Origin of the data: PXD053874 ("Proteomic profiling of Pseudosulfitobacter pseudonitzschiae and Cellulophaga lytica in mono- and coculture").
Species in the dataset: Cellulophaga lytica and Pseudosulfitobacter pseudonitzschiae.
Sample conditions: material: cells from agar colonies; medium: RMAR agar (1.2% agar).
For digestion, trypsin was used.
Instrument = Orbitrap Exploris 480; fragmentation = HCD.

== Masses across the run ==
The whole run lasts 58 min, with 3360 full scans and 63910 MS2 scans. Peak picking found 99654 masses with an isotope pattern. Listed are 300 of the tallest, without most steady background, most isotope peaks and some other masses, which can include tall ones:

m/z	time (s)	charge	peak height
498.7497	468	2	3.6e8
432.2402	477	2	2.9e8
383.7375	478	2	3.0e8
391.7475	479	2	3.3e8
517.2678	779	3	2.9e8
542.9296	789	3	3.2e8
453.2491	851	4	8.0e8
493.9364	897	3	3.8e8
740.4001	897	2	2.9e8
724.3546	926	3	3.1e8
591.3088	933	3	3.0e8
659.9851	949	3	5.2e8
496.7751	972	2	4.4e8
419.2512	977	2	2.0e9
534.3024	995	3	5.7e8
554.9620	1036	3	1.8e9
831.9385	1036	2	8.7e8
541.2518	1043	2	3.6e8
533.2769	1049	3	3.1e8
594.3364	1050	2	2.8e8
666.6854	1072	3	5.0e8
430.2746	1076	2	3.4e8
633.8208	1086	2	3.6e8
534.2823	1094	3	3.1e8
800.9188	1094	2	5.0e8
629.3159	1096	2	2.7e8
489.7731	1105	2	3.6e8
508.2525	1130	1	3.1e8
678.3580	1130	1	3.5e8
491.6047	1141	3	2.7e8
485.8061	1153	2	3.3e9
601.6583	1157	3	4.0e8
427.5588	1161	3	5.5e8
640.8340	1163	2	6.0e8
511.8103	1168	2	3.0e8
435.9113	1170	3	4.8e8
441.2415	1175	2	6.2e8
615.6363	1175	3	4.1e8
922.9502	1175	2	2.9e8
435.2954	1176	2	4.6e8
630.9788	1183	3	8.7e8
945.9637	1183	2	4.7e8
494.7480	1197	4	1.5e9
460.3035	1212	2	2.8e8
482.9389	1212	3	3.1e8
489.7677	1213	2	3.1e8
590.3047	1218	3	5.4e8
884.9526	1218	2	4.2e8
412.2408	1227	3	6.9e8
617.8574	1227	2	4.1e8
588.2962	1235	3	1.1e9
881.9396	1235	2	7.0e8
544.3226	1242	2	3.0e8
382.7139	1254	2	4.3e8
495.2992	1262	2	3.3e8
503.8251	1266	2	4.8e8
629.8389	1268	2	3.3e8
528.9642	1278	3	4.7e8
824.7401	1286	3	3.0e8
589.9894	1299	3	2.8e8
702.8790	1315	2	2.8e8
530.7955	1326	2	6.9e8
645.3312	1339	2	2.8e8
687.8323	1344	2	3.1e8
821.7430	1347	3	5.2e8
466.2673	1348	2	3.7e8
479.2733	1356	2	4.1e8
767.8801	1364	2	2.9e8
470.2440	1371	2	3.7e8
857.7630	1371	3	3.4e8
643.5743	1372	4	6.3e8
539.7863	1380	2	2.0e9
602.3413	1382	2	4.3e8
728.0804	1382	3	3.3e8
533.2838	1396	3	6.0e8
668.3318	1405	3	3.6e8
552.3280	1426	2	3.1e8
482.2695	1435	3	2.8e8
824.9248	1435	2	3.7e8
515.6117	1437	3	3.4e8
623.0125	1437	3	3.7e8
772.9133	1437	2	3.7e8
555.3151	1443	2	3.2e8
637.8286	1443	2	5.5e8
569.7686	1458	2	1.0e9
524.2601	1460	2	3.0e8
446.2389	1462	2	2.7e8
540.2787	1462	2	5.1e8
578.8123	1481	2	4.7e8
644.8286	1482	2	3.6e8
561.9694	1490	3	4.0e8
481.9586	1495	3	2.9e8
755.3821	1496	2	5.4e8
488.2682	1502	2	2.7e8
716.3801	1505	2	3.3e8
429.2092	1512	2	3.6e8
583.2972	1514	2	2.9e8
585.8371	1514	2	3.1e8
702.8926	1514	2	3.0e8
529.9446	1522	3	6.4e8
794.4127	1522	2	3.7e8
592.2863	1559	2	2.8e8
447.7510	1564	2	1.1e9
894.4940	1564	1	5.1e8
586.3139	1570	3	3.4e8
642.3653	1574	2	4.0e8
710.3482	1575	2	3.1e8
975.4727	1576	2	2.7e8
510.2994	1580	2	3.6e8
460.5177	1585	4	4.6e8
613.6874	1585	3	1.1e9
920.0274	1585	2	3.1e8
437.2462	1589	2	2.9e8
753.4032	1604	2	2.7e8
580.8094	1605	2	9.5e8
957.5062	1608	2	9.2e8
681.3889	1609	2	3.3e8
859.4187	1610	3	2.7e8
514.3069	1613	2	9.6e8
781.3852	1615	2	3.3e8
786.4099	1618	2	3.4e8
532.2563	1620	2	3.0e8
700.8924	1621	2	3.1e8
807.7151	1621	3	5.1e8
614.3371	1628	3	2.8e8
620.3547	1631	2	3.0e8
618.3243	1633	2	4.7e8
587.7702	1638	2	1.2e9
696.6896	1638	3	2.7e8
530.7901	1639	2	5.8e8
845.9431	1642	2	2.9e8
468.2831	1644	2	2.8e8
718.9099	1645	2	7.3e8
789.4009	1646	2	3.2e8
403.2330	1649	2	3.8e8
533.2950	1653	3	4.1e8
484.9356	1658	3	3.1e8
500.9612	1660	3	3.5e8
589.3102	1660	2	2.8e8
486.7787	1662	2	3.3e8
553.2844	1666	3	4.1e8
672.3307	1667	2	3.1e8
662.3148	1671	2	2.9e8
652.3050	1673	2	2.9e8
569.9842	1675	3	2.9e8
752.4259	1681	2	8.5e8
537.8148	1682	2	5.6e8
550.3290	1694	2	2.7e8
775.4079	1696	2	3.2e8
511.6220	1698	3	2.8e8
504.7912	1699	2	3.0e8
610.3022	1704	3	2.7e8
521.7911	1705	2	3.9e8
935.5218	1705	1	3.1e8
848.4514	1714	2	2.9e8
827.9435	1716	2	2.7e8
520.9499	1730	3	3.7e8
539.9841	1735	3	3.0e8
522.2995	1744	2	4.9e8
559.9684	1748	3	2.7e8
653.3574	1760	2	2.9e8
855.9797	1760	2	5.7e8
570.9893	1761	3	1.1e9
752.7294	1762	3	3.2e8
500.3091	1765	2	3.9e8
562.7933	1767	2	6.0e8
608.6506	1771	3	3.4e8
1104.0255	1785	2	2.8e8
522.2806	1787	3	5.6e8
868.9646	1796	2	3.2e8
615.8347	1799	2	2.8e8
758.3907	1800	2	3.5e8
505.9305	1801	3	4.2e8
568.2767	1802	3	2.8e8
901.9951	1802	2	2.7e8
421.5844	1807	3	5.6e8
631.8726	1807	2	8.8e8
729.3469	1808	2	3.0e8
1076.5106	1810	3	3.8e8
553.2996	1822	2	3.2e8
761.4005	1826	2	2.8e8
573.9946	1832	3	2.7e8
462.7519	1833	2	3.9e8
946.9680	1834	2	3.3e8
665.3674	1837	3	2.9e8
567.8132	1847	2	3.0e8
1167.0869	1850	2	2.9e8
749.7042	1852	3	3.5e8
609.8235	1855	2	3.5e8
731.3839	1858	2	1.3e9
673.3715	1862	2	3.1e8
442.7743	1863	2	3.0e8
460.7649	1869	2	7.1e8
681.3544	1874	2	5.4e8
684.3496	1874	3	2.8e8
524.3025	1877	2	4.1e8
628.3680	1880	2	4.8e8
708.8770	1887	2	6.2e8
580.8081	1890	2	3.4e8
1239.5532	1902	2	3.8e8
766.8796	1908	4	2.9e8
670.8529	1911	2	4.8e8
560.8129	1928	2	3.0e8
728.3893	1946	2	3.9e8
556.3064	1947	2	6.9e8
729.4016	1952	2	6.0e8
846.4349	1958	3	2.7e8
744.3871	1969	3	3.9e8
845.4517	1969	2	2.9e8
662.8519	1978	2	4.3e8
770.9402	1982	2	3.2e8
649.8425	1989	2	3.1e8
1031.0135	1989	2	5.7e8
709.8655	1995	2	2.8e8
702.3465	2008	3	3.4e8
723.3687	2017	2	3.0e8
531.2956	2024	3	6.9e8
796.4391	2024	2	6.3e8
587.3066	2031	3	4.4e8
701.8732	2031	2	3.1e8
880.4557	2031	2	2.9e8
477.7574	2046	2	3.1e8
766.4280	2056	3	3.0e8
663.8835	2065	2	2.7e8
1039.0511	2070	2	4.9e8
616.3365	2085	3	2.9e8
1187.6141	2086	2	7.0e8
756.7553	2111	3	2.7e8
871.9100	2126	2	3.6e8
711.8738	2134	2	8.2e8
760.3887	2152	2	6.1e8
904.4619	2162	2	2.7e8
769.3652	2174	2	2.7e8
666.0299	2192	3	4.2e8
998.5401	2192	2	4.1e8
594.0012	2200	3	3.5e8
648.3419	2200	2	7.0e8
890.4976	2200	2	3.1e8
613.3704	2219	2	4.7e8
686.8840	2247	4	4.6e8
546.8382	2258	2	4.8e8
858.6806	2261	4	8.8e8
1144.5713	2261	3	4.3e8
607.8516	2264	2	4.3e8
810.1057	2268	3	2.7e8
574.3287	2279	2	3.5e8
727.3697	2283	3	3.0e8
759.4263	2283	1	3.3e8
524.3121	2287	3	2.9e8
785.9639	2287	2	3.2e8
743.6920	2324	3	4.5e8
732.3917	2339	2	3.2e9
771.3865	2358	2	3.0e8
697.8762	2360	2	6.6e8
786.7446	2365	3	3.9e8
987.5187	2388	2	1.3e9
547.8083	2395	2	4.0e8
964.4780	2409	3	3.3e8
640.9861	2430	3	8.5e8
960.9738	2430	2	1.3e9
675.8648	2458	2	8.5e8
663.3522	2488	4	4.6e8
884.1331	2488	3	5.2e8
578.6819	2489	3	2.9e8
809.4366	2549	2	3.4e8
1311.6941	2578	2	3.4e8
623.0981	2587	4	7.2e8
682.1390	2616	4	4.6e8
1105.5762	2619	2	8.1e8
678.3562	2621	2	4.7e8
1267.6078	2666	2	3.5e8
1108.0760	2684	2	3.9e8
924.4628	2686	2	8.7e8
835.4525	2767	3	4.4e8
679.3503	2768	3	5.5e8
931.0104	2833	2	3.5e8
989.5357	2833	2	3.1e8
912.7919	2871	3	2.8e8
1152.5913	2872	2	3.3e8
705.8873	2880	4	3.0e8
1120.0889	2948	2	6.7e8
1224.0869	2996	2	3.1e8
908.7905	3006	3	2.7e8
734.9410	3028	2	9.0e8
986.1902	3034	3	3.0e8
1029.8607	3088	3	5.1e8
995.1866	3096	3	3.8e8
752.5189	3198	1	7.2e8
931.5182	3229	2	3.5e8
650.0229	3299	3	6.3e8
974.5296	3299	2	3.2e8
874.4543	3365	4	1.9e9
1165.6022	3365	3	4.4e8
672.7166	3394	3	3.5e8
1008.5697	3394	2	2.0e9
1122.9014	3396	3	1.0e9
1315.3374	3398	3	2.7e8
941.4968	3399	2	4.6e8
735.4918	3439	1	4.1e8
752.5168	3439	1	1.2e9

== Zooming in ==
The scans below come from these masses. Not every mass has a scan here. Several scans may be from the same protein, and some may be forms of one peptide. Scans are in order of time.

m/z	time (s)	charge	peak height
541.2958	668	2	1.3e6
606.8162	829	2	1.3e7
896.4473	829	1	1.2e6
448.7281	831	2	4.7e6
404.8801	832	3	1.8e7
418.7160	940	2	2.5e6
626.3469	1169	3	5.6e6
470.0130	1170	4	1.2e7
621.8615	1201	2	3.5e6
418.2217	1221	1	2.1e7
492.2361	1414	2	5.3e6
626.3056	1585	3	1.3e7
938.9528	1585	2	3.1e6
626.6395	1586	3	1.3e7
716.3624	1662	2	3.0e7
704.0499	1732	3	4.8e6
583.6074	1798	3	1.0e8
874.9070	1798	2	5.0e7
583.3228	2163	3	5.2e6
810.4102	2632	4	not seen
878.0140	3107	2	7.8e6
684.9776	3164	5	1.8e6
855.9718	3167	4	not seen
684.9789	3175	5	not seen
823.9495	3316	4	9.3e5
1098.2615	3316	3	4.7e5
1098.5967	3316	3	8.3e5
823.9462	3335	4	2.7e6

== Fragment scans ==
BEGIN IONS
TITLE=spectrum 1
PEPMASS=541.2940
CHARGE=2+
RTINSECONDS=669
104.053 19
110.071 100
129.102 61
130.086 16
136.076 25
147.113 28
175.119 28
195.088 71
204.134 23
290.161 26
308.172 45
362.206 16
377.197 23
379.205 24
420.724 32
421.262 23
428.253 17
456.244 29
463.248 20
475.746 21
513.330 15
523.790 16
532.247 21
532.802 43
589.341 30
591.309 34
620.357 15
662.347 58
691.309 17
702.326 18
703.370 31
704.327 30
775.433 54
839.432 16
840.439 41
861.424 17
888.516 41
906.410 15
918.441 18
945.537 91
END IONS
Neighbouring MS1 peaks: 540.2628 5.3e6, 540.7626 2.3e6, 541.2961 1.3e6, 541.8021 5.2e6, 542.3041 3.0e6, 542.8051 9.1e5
Assignments:
147.11,y1 +K
589.34,y5
703.37,y6 +N
840.44,y7 +H
420.72,y7^2
379.21,b3 +IQH
129.10,y1-18
130.09,y1-17
475.75,y8-18^2
918.44,b8-17
104.05,imm M
110.07,imm H
ID: IQHNPTIMK (0.98)
From: Arsenate reductase like protein (Celly_3059, F0RDD4)

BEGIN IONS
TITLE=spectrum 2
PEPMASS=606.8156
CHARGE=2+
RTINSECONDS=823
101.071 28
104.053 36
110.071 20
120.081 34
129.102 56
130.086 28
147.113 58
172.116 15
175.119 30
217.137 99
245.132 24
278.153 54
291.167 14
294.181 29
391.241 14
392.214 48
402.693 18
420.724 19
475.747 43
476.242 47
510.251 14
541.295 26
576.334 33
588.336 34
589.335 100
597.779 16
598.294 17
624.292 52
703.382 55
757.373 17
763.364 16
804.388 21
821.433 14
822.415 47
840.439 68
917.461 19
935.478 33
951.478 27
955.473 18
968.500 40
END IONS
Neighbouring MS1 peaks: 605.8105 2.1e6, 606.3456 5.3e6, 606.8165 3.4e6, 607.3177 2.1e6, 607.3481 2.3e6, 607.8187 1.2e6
Relative to scan 1, the neutral mass is about 131.04 Da heavier. Shared peaks include scan 1's y1, y5, y6, y7 and y7^2. Moved by the same mass: scan 1's b3 to 510.25 (b4 here).
Assignments:
147.11,y1 +K
278.15,y2 +M
391.24,y3 +I
589.34,y5 +PT
703.38,y6 +N
840.44,y7 +H
420.72,y7^2
968.50,y8 +Q
541.30,y9^2 +I
245.13,b2 +MI
510.25,b4 +QH
624.29,b5 +N
935.48,b8 +PTI
129.10,y1-18
130.09,y1-17
951.48,y8-17
475.75,y8-18^2
476.24,y8-17^2
804.39,b7-18
402.69,b7-18^2
917.46,b8-18
217.14,a2
101.07,imm Q
104.05,imm M
110.07,imm H
ID: MIQHNPTIMK (0.99)
From: Arsenate reductase like protein (Celly_3059, F0RDD4)

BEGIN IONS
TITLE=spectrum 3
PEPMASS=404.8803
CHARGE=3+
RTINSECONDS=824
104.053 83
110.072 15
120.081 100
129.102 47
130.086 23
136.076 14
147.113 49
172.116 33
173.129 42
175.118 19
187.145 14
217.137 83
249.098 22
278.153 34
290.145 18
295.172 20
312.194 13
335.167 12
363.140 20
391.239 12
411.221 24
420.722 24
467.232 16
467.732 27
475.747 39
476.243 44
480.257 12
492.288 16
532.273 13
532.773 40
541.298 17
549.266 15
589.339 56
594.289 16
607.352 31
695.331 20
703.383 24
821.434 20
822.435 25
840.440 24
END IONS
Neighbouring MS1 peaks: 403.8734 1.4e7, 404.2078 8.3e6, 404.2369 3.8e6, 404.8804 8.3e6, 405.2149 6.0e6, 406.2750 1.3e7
Same neutral mass as scan 2, at another charge and at about the same time. Shared peaks include that scan's y1, y2, y3, y5, y6, y7, y7^2 and y9^2.
Assignments:
147.11,y1 +K
278.15,y2 +M
391.24,y3 +I
492.29,y4 +T
589.34,y5 +P
295.17,y5^2
703.38,y6 +N
840.44,y7 +H
420.72,y7^2
541.30,y9^2 +IQ
129.10,y1-18
130.09,y1-17
822.44,y7-18
475.75,y8-18^2
476.24,y8-17^2
217.14,a2
312.19,internal PTI
104.05,imm M
110.07,imm H
ID: MIQHNPTIMK (0.99)
From: Arsenate reductase like protein (Celly_3059, F0RDD4)

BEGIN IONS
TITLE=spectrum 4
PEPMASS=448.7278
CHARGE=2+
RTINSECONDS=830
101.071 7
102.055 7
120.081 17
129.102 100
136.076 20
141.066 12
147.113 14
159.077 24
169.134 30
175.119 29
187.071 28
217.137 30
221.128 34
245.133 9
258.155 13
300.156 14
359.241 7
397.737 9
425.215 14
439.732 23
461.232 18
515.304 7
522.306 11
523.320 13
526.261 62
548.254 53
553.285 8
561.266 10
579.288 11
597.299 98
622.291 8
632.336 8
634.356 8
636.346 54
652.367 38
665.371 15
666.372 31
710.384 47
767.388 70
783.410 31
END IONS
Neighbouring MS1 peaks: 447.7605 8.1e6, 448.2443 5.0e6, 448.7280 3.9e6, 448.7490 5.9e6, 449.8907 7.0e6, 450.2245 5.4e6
Assignments:
175.12,y1 +R
425.22,y3 +SY
526.26,y4 +T
597.30,y5 +A
710.38,y6 +I
187.07,b2 +GE
300.16,b3 +I
579.29,y5-18
159.08,a2
102.06,imm E
136.08,imm Y
ID: GEIATSYR (0.90)
From: Arsenate reductase like protein (Celly_3059, F0RDD4)
Probable co-eluting peptide: LMETFKK (2+), giving y1 147.11, b2 245.13, y4 523.32, b5 622.29, y5 652.37, y6 783.41

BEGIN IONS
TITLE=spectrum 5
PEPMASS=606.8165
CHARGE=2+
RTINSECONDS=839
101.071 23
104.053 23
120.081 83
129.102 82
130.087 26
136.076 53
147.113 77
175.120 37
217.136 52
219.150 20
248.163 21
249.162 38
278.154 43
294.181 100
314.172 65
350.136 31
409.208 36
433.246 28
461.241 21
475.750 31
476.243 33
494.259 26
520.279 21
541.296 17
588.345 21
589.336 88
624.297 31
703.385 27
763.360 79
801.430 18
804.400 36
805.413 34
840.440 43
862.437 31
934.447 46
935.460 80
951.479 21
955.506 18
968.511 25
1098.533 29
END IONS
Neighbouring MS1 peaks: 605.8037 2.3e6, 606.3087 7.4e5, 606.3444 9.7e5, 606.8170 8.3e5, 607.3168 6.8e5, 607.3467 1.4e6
Same neutral mass as scan 3, at another charge and at about the same time. The peaks in common include that scan's y1, y2, y5, y6, y7 and y9^2.
Assignments:
147.11,y1 +K
278.15,y2 +M
589.34,y5 +PTI
703.39,y6 +N
840.44,y7 +H
968.51,y8 +Q
541.30,y9^2 +I
624.30,b5
935.46,b8 +PTI
129.10,y1-18
130.09,y1-17
951.48,y8-17
475.75,y8-18^2
476.24,y8-17^2
217.14,a2
101.07,imm Q
104.05,imm M
ID: MIQHNPTIMK (0.99)
From: Arsenate reductase like protein (Celly_3059, F0RDD4)

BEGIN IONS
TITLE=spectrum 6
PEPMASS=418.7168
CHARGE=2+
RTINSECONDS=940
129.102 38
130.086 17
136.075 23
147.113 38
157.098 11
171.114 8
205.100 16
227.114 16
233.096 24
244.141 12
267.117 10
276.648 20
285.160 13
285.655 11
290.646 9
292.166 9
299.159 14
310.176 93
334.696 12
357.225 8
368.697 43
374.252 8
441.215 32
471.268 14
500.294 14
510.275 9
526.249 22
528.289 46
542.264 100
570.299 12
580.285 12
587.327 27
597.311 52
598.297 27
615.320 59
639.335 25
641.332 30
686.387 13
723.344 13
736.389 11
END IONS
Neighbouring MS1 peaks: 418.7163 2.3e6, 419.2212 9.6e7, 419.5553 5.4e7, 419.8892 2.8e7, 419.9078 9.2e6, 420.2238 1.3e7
Assignments:
147.11,y1 +K
310.18,y2 +Y
723.34,y6
285.16,b3 +LNG
129.10,y1-18
130.09,y1-17
292.17,y2-18
136.08,imm Y
ID: LNGQNYK (0.70)
From: Putative signal transduction protein with CBS domains (Celly_1524, F0R9L6), if the peptide is right

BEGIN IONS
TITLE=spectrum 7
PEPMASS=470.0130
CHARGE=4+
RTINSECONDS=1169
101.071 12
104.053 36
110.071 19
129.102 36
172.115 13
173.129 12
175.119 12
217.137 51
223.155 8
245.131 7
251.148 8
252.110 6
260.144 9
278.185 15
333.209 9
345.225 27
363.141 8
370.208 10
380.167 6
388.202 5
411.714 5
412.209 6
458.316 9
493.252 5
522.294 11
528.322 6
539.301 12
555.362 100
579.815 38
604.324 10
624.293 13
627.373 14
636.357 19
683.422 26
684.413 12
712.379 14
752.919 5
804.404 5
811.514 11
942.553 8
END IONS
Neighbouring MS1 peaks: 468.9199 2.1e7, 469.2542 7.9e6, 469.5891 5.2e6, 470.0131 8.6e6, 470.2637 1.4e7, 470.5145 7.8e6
Relative to scan 3, this peptide measures about 664.40 Da heavier. Moved by the same mass, divided by the ion's charge: scan 3's y1 to 811.51 (y7 here), y2 to 942.55 (y8 here), y5^2 to 627.37 (y11^2 here), y7^2 to 752.92 (y13^2 here).
Assignments:
175.12,y1 +R
345.23,y3 +AV
458.32,y4 +I
555.36,y5 +P
278.19,y5^2
683.42,y6 +Q
811.51,y7 +K
942.55,y8 +M
528.32,y9^2 +I
627.37,y11^2 +PT
752.92,y13^2 +HN
245.13,b2 +MI
624.29,b5 +QHN
217.14,a2
252.11,internal HN
260.14,internal MK
380.17,internal QHN
388.20,internal MKQ
493.25,internal IQHN
101.07,imm Q
104.05,imm M
110.07,imm H
ID: MIQHNPTIMKQPIAVR (0.99)
From: Arsenate reductase like protein (Celly_3059, F0RDD4)

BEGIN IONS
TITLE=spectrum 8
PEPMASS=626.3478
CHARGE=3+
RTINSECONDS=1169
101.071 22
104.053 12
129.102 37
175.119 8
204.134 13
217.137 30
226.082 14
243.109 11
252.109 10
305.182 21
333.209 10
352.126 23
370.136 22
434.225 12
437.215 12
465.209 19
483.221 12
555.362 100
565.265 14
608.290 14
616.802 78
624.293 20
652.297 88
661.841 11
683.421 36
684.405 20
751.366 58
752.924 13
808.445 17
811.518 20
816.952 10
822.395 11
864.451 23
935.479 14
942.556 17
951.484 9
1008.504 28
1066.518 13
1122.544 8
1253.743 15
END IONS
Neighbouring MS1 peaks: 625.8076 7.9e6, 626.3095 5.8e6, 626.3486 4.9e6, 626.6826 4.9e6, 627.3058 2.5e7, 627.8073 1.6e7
Same neutral mass as scan 7, in a different charge state and at about the same time. Recurring here: scan 7's b5, y1, y5, y6, y7, y8 and y13^2.
Assignments:
175.12,y1 +R
555.36,y5
683.42,y6 +Q
811.52,y7 +K
942.56,y8 +M
1253.74,y11 +PTI
752.92,y13^2 +HN
816.95,y14^2 +Q
624.29,b5
822.40,b7 +PT
935.48,b8 +I
1066.52,b9 +M
661.84,b11^2 +KQ
808.45,y14-17^2
217.14,a2
101.07,imm Q
104.05,imm M
ID: MIQHNPTIMKQPIAVR (0.99)
From: Arsenate reductase like protein (Celly_3059, F0RDD4)
Probable co-eluting peptide: QNGSLVSMETGK (2+), giving y2 204.13, b2 243.11, y3 305.18, y4 434.23, y5 565.27, y6 652.30, y7 751.37, y8 864.45, y9 951.48, y10 1008.50, y11 1122.54

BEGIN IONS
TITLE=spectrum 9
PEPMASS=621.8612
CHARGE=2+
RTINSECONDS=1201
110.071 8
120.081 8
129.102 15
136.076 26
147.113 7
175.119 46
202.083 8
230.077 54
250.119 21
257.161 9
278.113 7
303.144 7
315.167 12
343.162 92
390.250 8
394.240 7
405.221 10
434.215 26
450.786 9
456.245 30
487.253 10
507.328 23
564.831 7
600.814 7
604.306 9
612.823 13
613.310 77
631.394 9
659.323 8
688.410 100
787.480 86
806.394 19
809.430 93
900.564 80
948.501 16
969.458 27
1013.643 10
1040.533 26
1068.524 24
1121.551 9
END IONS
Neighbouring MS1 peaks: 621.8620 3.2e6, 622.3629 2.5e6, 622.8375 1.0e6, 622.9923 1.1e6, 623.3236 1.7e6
Assignments:
147.11,y1 +K
390.25,y3 +SR
631.39,y5 +QI
688.41,y6 +G
787.48,y7 +V
394.24,y7^2
900.56,y8 +L
450.79,y8^2
1013.64,y9 +I
507.33,y9^2
230.08,b2 +ND
343.16,b3 +I
456.25,b4 +L
129.10,y1-18
202.08,a2
315.17,a3
ID: NDILVGQISRK (0.99)
From: Putative signal transduction protein with CBS domains (Celly_1524, F0R9L6)

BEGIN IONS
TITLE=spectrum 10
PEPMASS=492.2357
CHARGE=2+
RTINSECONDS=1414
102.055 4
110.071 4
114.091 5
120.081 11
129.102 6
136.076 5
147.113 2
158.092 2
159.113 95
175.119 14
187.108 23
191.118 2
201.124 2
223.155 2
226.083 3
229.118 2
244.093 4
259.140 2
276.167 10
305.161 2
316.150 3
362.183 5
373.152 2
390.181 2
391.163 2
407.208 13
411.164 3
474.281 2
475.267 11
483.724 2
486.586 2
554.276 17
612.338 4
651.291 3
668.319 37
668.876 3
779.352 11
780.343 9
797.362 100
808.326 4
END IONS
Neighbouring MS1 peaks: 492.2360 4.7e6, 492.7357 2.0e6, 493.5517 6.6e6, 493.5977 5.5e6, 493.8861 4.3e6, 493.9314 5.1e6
Assignments:
175.12,y1 +R
276.17,y2 +T
407.21,y3 +M
554.28,y4 +F
668.32,y5 +N
797.36,y6 +E
187.11,b2 +SV
316.15,b3 +E
158.09,y1-17
259.14,y2-17
390.18,y3-17
651.29,y5-17
779.35,y6-18
159.11,a2
483.72,p-17^2
201.12,internal VE-28
226.08,internal EN-18
229.12,internal VE
244.09,internal EN
373.15,internal ENF-18
391.16,internal ENF
102.06,imm E
120.08,imm F
ID: SVENFMTR (0.99)
From: Putative signal transduction protein with CBS domains (Celly_1524, F0R9L6)

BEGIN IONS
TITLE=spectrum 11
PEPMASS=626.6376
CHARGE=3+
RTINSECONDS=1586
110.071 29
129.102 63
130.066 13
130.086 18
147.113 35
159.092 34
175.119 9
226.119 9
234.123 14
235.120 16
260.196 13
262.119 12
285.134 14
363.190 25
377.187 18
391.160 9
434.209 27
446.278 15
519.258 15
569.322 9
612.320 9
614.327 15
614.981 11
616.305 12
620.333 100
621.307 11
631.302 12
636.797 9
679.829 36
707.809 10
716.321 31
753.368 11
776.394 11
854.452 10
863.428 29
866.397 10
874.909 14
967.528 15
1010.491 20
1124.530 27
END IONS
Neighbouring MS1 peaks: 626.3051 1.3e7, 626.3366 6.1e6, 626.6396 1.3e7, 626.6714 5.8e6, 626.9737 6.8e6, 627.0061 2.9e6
Assignments:
147.11,y1 +K
260.20,y2 +I
446.28,y3 +W
776.39,y6 +TND
863.43,y7 +S
1010.49,y8 +F
1124.53,y9 +N
631.30,y10^2 +H
679.83,y11^2 +P
874.91,y14^2 +NFE
519.26,b4
616.31,b5 +P
753.37,b6 +H
377.19,b6^2
434.21,b7^2 +N
716.32,b12^2
129.10,y1-18
130.09,y1-17
866.40,y14-17^2
226.12,b2-17
707.81,b12-17^2
234.12,internal NF-28
235.12,internal PH
262.12,internal NF
391.16,internal NFE
110.07,imm H
159.09,imm W
ID: KNFEPHNFSTNDWIK via the M+1 peak (0.99)
From: Arsenate reductase like protein (Celly_3059, F0RDD4)

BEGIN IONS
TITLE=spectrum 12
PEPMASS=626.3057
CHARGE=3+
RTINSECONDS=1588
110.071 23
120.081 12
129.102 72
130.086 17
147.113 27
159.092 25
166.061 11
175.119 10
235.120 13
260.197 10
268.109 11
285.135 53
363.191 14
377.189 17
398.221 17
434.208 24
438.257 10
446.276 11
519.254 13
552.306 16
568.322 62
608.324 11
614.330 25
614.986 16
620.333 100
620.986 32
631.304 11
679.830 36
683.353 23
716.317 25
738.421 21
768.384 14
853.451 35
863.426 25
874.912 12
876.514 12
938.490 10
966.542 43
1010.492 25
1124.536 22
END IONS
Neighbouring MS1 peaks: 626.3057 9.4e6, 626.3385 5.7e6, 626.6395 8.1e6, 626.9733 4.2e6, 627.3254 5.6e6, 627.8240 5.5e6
Assignments:
147.11,y1 +K
260.20,y2 +I
446.28,y3 +W
863.43,y7
1010.49,y8 +F
1124.54,y9 +N
631.30,y10^2 +H
679.83,y11^2 +P
874.91,y14^2 +NFE
519.25,b4
377.19,b6^2 +PH
434.21,b7^2 +N
716.32,b12^2
129.10,y1-18
130.09,y1-17
110.07,imm H
120.08,imm F
159.09,imm W
ID: KNFEPHNFSTNDWIK (0.99)
From: Arsenate reductase like protein (Celly_3059, F0RDD4)
Probable co-eluting peptide: FHLDGIPPAQR (2+), giving y1 175.12, b2 285.14, b3 398.22, y5 568.32, b6 683.35, y7 738.42, y8 853.45, y9 966.54

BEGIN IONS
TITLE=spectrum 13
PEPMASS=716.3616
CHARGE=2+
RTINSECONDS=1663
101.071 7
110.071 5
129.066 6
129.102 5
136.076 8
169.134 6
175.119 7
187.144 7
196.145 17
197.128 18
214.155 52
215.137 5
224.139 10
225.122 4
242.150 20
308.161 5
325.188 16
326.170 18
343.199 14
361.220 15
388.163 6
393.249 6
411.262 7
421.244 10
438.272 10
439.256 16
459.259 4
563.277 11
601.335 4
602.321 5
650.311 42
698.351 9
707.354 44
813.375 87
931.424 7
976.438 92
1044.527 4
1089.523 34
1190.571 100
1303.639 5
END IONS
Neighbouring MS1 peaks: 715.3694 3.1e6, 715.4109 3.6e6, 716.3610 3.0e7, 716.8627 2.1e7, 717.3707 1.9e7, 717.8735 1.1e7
Assignments:
175.12,y1 +R
361.22,y3 +SV
563.28,y5 +SD
650.31,y6 +S
813.38,y7 +Y
976.44,y8 +Y
1089.52,y9 +L
1190.57,y10 +T
242.15,b2 +QI
343.20,b3 +T
224.14,b2-18
225.12,b2-17
325.19,b3-18
326.17,b3-17
438.27,b4-18
439.26,b4-17
601.34,b5-18
602.32,b5-17
101.07,a1
214.16,a2
707.35,p-18^2
187.14,internal IT-28
197.13,internal IT-18
215.14,internal IT
136.08,imm Y
ID: QITLYYSSDSVR (0.99)
From: Arsenate reductase like protein (Celly_3059, F0RDD4)

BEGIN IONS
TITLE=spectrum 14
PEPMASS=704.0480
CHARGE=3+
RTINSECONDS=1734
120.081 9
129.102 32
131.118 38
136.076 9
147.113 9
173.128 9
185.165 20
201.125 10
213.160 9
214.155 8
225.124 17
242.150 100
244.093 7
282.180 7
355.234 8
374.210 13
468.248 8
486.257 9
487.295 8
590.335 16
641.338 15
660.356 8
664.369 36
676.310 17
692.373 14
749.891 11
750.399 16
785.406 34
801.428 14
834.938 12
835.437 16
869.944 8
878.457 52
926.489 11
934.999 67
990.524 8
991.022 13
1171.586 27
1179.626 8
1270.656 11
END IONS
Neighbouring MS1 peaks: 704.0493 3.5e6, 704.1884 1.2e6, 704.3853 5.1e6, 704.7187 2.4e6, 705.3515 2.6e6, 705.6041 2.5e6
Assignments:
147.11,y1 +K
664.37,y5
801.43,y6 +H
1171.59,y9 +NQQ
1270.66,y10 +V
692.37,y11^2 +L
749.89,y12^2 +D
785.41,y13^2 +A
834.94,y14^2 +V
878.46,y15^2 +S
935.00,y16^2 +I
242.15,b2 +LQ
355.23,b3 +I
129.10,y1-18
869.94,y15-17^2
926.49,y16-17^2
225.12,b2-17
214.16,a2
173.13,internal IS-28
185.17,internal LV-28
201.13,internal IS
213.16,internal LV
136.08,imm Y
750.40,y12^2+i
835.44,y14^2+i
ID: LQISVADLVNQQHPEYKK (0.99)
From: Arsenate reductase like protein (Celly_3059, F0RDD4)

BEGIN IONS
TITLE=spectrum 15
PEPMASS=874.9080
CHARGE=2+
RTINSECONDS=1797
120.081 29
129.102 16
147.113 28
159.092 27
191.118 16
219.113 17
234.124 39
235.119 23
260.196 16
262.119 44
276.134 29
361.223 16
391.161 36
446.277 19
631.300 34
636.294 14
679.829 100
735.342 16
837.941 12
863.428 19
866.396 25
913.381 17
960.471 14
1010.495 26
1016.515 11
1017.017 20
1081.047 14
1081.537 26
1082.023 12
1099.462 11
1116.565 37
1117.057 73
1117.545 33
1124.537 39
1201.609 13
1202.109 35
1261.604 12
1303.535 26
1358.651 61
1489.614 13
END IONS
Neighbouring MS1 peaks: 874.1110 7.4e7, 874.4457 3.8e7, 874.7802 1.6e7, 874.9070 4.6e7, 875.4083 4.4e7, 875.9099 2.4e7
Relative to scan 12, the neutral mass is about 128.09 Da lighter. Recurring here: that scan's y1, y2, y3, y7, y8, y9, y10^2 and y11^2. Moved by the same mass: that scan's b4 to 391.16 (b3 here).
Assignments:
147.11,y1 +K
260.20,y2 +I
446.28,y3 +W
863.43,y7
1010.50,y8 +F
1124.54,y9 +N
1261.60,y10 +H
631.30,y10^2
1358.65,y11 +P
679.83,y11^2
262.12,b2 +NF
391.16,b3 +E
1303.54,b11
1489.61,b12 +W
129.10,y1-18
735.34,y12-18^2
234.12,a2
866.40,p-17^2
235.12,internal PH
120.08,imm F
159.09,imm W
ID: NFEPHNFSTNDWIK (0.99)
From: Arsenate reductase like protein (Celly_3059, F0RDD4)

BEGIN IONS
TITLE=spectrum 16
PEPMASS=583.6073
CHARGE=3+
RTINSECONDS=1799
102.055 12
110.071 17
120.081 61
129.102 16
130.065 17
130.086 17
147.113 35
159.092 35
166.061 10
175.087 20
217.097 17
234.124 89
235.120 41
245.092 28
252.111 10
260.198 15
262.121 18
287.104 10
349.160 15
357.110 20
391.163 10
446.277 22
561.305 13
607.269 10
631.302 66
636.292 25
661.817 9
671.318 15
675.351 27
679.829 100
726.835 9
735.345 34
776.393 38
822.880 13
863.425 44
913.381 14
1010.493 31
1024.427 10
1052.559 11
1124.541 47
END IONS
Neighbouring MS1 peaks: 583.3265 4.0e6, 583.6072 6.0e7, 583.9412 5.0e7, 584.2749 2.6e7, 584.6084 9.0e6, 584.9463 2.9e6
The same neutral mass as scan 15, at another charge and at about the same time. Recurring here: that scan's y1, y2, y3, y7, y8, y9, y10^2 and y11^2.
Assignments:
147.11,y1 +K
260.20,y2 +I
446.28,y3 +W
561.31,y4 +D
675.35,y5 +N
776.39,y6 +T
863.43,y7 +S
1010.49,y8 +F
1124.54,y9 +N
631.30,y10^2 +H
679.83,y11^2 +P
262.12,b2 +NF
391.16,b3 +E
129.10,y1-18
130.09,y1-17
671.32,y11-17^2
735.35,y12-18^2
245.09,b2-17
607.27,b5-18
234.12,a2
235.12,internal PH
252.11,internal HN
349.16,internal PHN
102.06,imm E
110.07,imm H
120.08,imm F
159.09,imm W
ID: NFEPHNFSTNDWIK (0.99)
From: Arsenate reductase like protein (Celly_3059, F0RDD4)

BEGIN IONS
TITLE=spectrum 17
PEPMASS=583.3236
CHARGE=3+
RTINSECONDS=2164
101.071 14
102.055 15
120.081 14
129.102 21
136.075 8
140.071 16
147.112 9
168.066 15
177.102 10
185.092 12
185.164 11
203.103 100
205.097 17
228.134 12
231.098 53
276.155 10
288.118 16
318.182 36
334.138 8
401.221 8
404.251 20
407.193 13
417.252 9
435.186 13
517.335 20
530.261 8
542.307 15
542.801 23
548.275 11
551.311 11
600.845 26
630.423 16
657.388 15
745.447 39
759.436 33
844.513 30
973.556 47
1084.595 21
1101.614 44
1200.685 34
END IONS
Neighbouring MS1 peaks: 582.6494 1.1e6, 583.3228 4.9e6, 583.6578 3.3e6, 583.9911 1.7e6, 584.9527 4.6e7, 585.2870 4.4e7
Assignments:
147.11,y1 +K
276.16,y2 +E
404.25,y3 +K
517.34,y4 +L
630.42,y5 +I
745.45,y6 +D
844.51,y7 +V
973.56,y8 +E
1101.61,y9 +Q
551.31,y9^2
1200.69,y10 +V
600.85,y10^2
657.39,y11^2 +I
759.44,y13^2 +GF
231.10,b2 +TE
288.12,b3 +G
435.19,b4 +F
548.28,b5 +I
129.10,y1-18
1084.60,y9-17
542.31,y9-18^2
542.80,y9-17^2
530.26,b5-18
203.10,a2
407.19,a4
177.10,internal GF-28
205.10,internal GF
228.13,internal VQ
318.18,internal GFI
334.14,internal EGF
417.25,internal GFIV
101.07,imm Q
102.06,imm E
120.08,imm F
ID: TEGFIVQEVDILKEK (0.99)
From: Arsenate reductase like protein (Celly_3059, F0RDD4)

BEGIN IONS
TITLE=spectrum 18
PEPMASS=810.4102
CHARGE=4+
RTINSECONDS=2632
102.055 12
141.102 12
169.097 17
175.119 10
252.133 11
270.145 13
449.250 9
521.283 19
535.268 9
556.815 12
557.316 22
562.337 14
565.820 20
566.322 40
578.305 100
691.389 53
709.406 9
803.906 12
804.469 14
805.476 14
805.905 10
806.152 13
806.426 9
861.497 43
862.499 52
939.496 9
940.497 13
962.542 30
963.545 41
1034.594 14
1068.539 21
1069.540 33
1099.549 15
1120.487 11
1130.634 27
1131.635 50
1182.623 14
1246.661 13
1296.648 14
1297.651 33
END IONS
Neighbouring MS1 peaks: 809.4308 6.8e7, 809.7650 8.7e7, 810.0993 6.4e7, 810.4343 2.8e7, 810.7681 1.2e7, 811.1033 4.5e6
Assignments: none
ID: unknown
Some peaks fit a peptide that may have been co-isolated: TPHLIFTEEIDPATGLLGFQAR (3+), giving y1 175.12, b4 449.25, y4 521.28, b5 562.34, y5 578.31, y6 691.39, b6 709.41, y7 804.47, y8 861.50, b8 939.50, y9 962.54, b9 1068.54, y11 1130.63, b11 1296.65

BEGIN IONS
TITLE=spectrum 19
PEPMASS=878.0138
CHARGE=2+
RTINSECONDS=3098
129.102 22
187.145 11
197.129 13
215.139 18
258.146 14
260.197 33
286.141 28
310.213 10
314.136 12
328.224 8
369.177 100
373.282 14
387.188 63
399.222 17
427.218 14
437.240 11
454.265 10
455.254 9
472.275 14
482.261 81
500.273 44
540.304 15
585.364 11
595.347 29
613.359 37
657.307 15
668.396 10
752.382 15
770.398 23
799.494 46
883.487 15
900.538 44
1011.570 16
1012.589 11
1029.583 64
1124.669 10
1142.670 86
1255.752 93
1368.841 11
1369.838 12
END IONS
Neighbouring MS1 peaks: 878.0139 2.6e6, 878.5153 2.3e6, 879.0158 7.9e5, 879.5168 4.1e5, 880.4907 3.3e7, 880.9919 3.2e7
Assignments:
260.20,y2 +KI
373.28,y3 +L
799.49,y7
900.54,y8 +T
1029.58,y9 +E
1142.67,y10 +I
1255.75,y11 +L
1368.84,y12 +I
286.14,b3 +GDI
387.19,b4 +T
500.27,b5 +I
613.36,b6 +L
1011.57,y9-18
1124.67,y10-18
369.18,b4-18
482.26,b5-18
595.35,b6-18
258.15,a3
472.28,a5
585.36,a6
187.15,internal IT-28
197.13,internal IT-18
215.14,internal IT
310.21,internal ITI-18
314.14,internal PTD
328.22,internal ITI
427.22,internal PTDI
540.30,internal PTDIL
668.40,internal PTDILK
1369.84,y12+i
ID: GDITILIETPTDILKI (0.99)
From: Arsenate reductase like protein (Celly_3059, F0RDD4)

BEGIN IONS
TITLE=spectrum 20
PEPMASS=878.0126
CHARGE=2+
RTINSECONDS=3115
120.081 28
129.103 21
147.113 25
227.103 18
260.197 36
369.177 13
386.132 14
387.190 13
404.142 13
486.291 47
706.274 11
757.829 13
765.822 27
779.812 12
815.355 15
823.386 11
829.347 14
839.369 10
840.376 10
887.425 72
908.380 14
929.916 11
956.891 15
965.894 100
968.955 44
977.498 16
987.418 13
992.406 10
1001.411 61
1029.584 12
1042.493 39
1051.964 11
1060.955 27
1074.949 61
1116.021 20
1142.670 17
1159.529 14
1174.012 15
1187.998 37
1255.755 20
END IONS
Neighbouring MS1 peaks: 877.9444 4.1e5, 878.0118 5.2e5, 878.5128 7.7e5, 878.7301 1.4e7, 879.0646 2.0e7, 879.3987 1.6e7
Same precursor as scan 19 and at about the same time. The peaks in common include that scan's b4, y2, y9, y10 and y11.
Assignments:
260.20,y2 +KI
1029.58,y9
1142.67,y10 +I
1255.76,y11 +L
387.19,b4
369.18,b4-18
ID: GDITILIETPTDILKI (0.90)
From: Arsenate reductase like protein (Celly_3059, F0RDD4)

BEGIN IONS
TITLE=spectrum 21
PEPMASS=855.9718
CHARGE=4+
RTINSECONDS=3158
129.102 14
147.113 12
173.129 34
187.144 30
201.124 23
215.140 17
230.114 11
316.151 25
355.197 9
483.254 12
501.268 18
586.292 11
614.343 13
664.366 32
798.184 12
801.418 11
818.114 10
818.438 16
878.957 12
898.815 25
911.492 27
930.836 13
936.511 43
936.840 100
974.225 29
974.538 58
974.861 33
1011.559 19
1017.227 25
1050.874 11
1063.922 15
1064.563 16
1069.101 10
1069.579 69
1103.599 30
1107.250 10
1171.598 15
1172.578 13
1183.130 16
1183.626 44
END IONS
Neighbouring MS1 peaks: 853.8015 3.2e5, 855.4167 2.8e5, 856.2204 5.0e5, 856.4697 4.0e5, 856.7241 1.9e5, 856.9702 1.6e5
Relative to scan 14, the neutral mass is about 1310.74 Da heavier. The peaks in common include scan 14's y1, y5, y6 and y9.
Assignments:
147.11,y1 +K
664.37,y5
801.42,y6 +H
1171.60,y9 +NQQ
586.29,y9^2
818.11,y21^3
898.82,y23^3 +EL
936.51,y24^3 +I
1069.58,y28^3
215.14,b2 +LT
501.27,b5 +GTQ
614.34,b6 +I
129.10,y1-18
355.20,b4-18
483.25,b5-18
187.14,a2
936.84,y24^3+i
ID: LTGTQIIELADRLQISVADLVNQQHPEYKK (0.90)
From: Arsenate reductase like protein (Celly_3059, F0RDD4)

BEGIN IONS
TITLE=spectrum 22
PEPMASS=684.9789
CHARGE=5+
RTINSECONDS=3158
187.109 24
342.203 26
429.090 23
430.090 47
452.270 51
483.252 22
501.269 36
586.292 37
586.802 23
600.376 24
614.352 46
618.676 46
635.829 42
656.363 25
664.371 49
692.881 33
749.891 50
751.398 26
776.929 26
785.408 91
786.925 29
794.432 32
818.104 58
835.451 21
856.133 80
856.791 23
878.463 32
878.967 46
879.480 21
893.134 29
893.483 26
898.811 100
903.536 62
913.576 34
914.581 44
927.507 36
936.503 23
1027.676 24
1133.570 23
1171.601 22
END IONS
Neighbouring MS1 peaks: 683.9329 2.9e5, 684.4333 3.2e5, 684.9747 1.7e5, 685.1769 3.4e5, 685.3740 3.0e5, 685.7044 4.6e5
Same neutral mass as scan 21, in a different charge state and at about the same time. The peaks in common include scan 21's b5, b6, y5, y9, y9^2, y21^3, y23^3 and y24^3.
Assignments:
664.37,y5
1171.60,y9
586.29,y9^2
635.83,y10^2 +V
749.89,y12^2 +DL
785.41,y13^2 +A
878.46,y15^2 +SV
794.43,y20^3
818.10,y21^3 +A
898.81,y23^3 +EL
936.50,y24^3 +I
501.27,b5
614.35,b6 +I
656.36,b12^2
776.93,b14^2 +LQ
483.25,b5-18
187.11,internal SV
878.97,y15^2+i
ID: LTGTQIIELADRLQISVADLVNQQHPEYKK (0.90)
From: Arsenate reductase like protein (Celly_3059, F0RDD4)

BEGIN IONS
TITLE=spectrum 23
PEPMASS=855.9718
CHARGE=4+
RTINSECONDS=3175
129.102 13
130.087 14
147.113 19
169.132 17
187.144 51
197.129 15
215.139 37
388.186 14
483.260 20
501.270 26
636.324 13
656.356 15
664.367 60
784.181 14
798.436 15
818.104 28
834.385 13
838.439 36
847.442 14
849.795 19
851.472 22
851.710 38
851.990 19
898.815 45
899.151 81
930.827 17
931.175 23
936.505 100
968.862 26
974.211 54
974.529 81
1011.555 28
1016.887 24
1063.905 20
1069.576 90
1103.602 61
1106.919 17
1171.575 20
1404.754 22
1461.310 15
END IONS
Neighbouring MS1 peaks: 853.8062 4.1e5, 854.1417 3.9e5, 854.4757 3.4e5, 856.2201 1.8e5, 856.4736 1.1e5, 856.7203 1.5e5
Same precursor as scan 21 and at about the same time. Shared peaks include that scan's b5, y1, y5, y9, y21^3, y23^3, y24^3 and y28^3.
Assignments:
147.11,y1 +K
664.37,y5
1171.58,y9
818.10,y21^3
898.82,y23^3 +EL
936.51,y24^3 +I
974.21,y25^3 +I
1016.89,y26^3 +Q
1069.58,y28^3 +GT
215.14,b2 +LT
501.27,b5 +GTQ
129.10,y1-18
130.09,y1-17
197.13,b2-18
483.26,b5-18
187.14,a2
851.47,p-18^4
851.71,p-17^4
899.15,y23^3+i
ID: LTGTQIIELADRLQISVADLVNQQHPEYKK (0.90)
From: Arsenate reductase like protein (Celly_3059, F0RDD4)

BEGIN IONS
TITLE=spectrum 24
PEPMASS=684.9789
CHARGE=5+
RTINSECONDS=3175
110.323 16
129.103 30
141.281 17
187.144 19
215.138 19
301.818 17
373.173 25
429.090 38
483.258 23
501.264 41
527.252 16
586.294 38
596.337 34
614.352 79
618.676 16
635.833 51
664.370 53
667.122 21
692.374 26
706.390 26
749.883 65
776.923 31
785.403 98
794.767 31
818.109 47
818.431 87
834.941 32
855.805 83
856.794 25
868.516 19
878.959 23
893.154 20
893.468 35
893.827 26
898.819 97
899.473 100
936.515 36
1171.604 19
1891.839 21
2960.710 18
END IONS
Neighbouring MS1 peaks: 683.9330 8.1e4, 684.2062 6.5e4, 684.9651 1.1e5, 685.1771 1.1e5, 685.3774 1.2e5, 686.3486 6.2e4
The same precursor as scan 22 and at about the same time. Recurring here: scan 22's y9, y9^2, y10^2, y12^2, y13^2, y21^3, y23^3 and y24^3.
Assignments:
664.37,y5
1171.60,y9
586.29,y9^2
635.83,y10^2 +V
692.37,y11^2 +L
749.88,y12^2 +D
785.40,y13^2 +A
834.94,y14^2 +V
818.11,y21^3
855.81,y22^3 +L
898.82,y23^3 +E
936.52,y24^3 +I
215.14,b2 +LT
501.26,b5 +GTQ
614.35,b6 +I
776.92,b14^2
129.10,y1-18
483.26,b5-18
596.34,b6-18
187.14,a2
373.17,internal SVAD
ID: LTGTQIIELADRLQISVADLVNQQHPEYKK (0.90)
From: Arsenate reductase like protein (Celly_3059, F0RDD4)

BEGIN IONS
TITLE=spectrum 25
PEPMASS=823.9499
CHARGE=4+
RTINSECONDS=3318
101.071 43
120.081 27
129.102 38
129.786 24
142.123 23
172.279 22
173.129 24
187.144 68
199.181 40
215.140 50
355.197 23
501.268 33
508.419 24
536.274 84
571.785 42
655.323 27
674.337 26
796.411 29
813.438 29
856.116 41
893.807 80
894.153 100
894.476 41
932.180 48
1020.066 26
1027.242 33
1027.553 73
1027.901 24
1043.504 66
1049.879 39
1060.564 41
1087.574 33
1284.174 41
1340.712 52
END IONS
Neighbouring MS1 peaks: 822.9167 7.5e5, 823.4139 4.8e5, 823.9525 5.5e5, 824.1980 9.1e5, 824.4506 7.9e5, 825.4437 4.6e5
Compared with scan 21, this peptide measures about 128.09 Da lighter. Recurring here: scan 21's b2 and b5. Shifted by that mass, divided by the ion's charge: scan 21's y5 to 536.27 (y4 here), y23^3 to 856.12 (y22^3 here), y24^3 to 893.81 (y23^3 here).
Assignments:
536.27,y4
571.79,y9^2
856.12,y22^3
893.81,y23^3 +I
1060.56,y28^3
215.14,b2 +LT
501.27,b5 +GTQ
129.10,y1-18
655.32,y5-18
355.20,b4-18
187.14,a2
101.07,imm Q
ID: LTGTQIIELADRLQISVADLVNQQHPEYK (0.90)
From: Arsenate reductase like protein (Celly_3059, F0RDD4)

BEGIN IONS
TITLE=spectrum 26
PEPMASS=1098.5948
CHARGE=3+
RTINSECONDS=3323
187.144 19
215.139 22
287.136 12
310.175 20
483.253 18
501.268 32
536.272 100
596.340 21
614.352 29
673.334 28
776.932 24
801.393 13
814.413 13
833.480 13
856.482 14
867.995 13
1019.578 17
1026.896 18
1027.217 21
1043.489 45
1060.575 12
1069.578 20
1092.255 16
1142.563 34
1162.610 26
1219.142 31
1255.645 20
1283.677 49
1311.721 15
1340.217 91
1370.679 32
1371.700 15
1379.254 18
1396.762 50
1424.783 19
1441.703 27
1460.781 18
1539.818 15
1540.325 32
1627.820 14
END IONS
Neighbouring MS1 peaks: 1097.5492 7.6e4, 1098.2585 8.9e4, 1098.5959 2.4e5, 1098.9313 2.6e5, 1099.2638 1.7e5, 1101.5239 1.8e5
Assignments:
310.18,y2 +YK
536.27,y4 +PE
673.33,y5 +H
801.39,y6 +Q
1043.49,y8 +NQ
1142.56,y9 +V
1255.65,y10 +L
1370.68,y11 +D
1441.70,y12 +A
1627.82,y14 +SV
814.41,y14^2
1069.58,y18^2
1162.61,y20^2 +AD
1219.14,y21^2 +L
1283.68,y22^2 +E
1340.22,y23^2 +I
1396.76,y24^2 +I
1460.78,y25^2 +Q
1539.82,y27^2 +GT
215.14,b2 +LT
501.27,b5 +GTQ
614.35,b6 +I
856.48,b8 +IE
1311.72,b12
776.93,b14^2 +LQ
833.48,b15^2 +I
1019.58,b19^2
1379.25,b25^2
1060.58,y18-18^2
483.25,b5-18
596.34,b6-18
868.00,b16-18^2
187.14,a2
1092.26,p-18^3
287.14,internal GTQ
1540.33,y27^2+i
ID: LTGTQIIELADRLQISVADLVNQQHPEYK via the M+1 peak (0.99)
From: Arsenate reductase like protein (Celly_3059, F0RDD4)

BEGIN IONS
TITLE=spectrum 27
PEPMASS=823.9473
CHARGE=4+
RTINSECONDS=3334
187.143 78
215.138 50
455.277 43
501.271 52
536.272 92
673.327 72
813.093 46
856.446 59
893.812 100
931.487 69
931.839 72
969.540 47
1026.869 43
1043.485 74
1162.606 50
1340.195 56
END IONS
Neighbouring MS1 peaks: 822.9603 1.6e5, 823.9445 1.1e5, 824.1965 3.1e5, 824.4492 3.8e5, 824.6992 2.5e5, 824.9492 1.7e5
Same precursor as scan 25 and at about the same time. Recurring here: scan 25's b2, b5, y4 and y23^3.
Assignments:
536.27,y4
673.33,y5 +H
1043.49,y8 +NQQ
1162.61,y20^2
813.09,y21^3 +L
1340.20,y23^2 +IE
893.81,y23^3
931.49,y24^3 +I
1026.87,y27^3 +GTQ
215.14,b2 +LT
501.27,b5 +GTQ
969.54,b9
187.14,a2
ID: LTGTQIIELADRLQISVADLVNQQHPEYK (0.90)
From: Arsenate reductase like protein (Celly_3059, F0RDD4)

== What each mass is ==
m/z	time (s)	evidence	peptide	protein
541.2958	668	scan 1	IQHNPTIMK	Arsenate reductase like protein (F0RDD4)
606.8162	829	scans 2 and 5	MIQHNPTIMK	Arsenate reductase like protein (F0RDD4)
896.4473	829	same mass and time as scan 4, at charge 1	GEIATSYR	Arsenate reductase like protein (F0RDD4)
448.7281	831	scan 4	GEIATSYR	Arsenate reductase like protein (F0RDD4)
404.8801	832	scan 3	MIQHNPTIMK	Arsenate reductase like protein (F0RDD4)
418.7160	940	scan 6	LNGQNYK (uncertain)	Putative signal transduction protein with CBS domains (F0R9L6), if the peptide is right
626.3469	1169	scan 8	MIQHNPTIMKQPIAVR	Arsenate reductase like protein (F0RDD4)
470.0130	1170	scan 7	MIQHNPTIMKQPIAVR	Arsenate reductase like protein (F0RDD4)
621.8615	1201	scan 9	NDILVGQISRK	Putative signal transduction protein with CBS domains (F0R9L6)
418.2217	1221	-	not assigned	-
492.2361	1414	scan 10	SVENFMTR	Putative signal transduction protein with CBS domains (F0R9L6)
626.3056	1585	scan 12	KNFEPHNFSTNDWIK	Arsenate reductase like protein (F0RDD4)
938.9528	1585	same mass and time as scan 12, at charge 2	KNFEPHNFSTNDWIK	Arsenate reductase like protein (F0RDD4)
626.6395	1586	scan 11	KNFEPHNFSTNDWIK via the M+1 peak	Arsenate reductase like protein (F0RDD4)
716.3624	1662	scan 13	QITLYYSSDSVR	Arsenate reductase like protein (F0RDD4)
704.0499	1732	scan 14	LQISVADLVNQQHPEYKK	Arsenate reductase like protein (F0RDD4)
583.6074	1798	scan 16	NFEPHNFSTNDWIK	Arsenate reductase like protein (F0RDD4)
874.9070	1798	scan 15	NFEPHNFSTNDWIK	Arsenate reductase like protein (F0RDD4)
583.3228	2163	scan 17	TEGFIVQEVDILKEK	Arsenate reductase like protein (F0RDD4)
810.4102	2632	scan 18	not assigned	-
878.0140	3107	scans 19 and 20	GDITILIETPTDILKI	Arsenate reductase like protein (F0RDD4)
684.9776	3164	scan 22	LTGTQIIELADRLQISVADLVNQQHPEYKK	Arsenate reductase like protein (F0RDD4)
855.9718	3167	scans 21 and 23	LTGTQIIELADRLQISVADLVNQQHPEYKK	Arsenate reductase like protein (F0RDD4)
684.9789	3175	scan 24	LTGTQIIELADRLQISVADLVNQQHPEYKK	Arsenate reductase like protein (F0RDD4)
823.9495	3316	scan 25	LTGTQIIELADRLQISVADLVNQQHPEYK	Arsenate reductase like protein (F0RDD4)
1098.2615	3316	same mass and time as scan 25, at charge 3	LTGTQIIELADRLQISVADLVNQQHPEYK	Arsenate reductase like protein (F0RDD4)
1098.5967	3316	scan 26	LTGTQIIELADRLQISVADLVNQQHPEYK via the M+1 peak	Arsenate reductase like protein (F0RDD4)
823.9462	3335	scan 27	LTGTQIIELADRLQISVADLVNQQHPEYK	Arsenate reductase like protein (F0RDD4)

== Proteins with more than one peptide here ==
- Scans 1, 2, 3, 4, 5, 7, 8, 11, 12, 13, 14, 15, 16, 17, 19, 20, 21, 22, 23, 24, 25, 26 and 27: 12 peptides of Arsenate reductase like protein (Celly_3059, F0RDD4). These scans cover residues 2-21 and 31-121 of its 121 residues.
- Scans 9 and 10: 2 peptides of Putative signal transduction protein with CBS domains (Celly_1524, F0R9L6). These scans cover residues 91-98 and 129-139 of its 154 residues. Scan 6 may belong here too.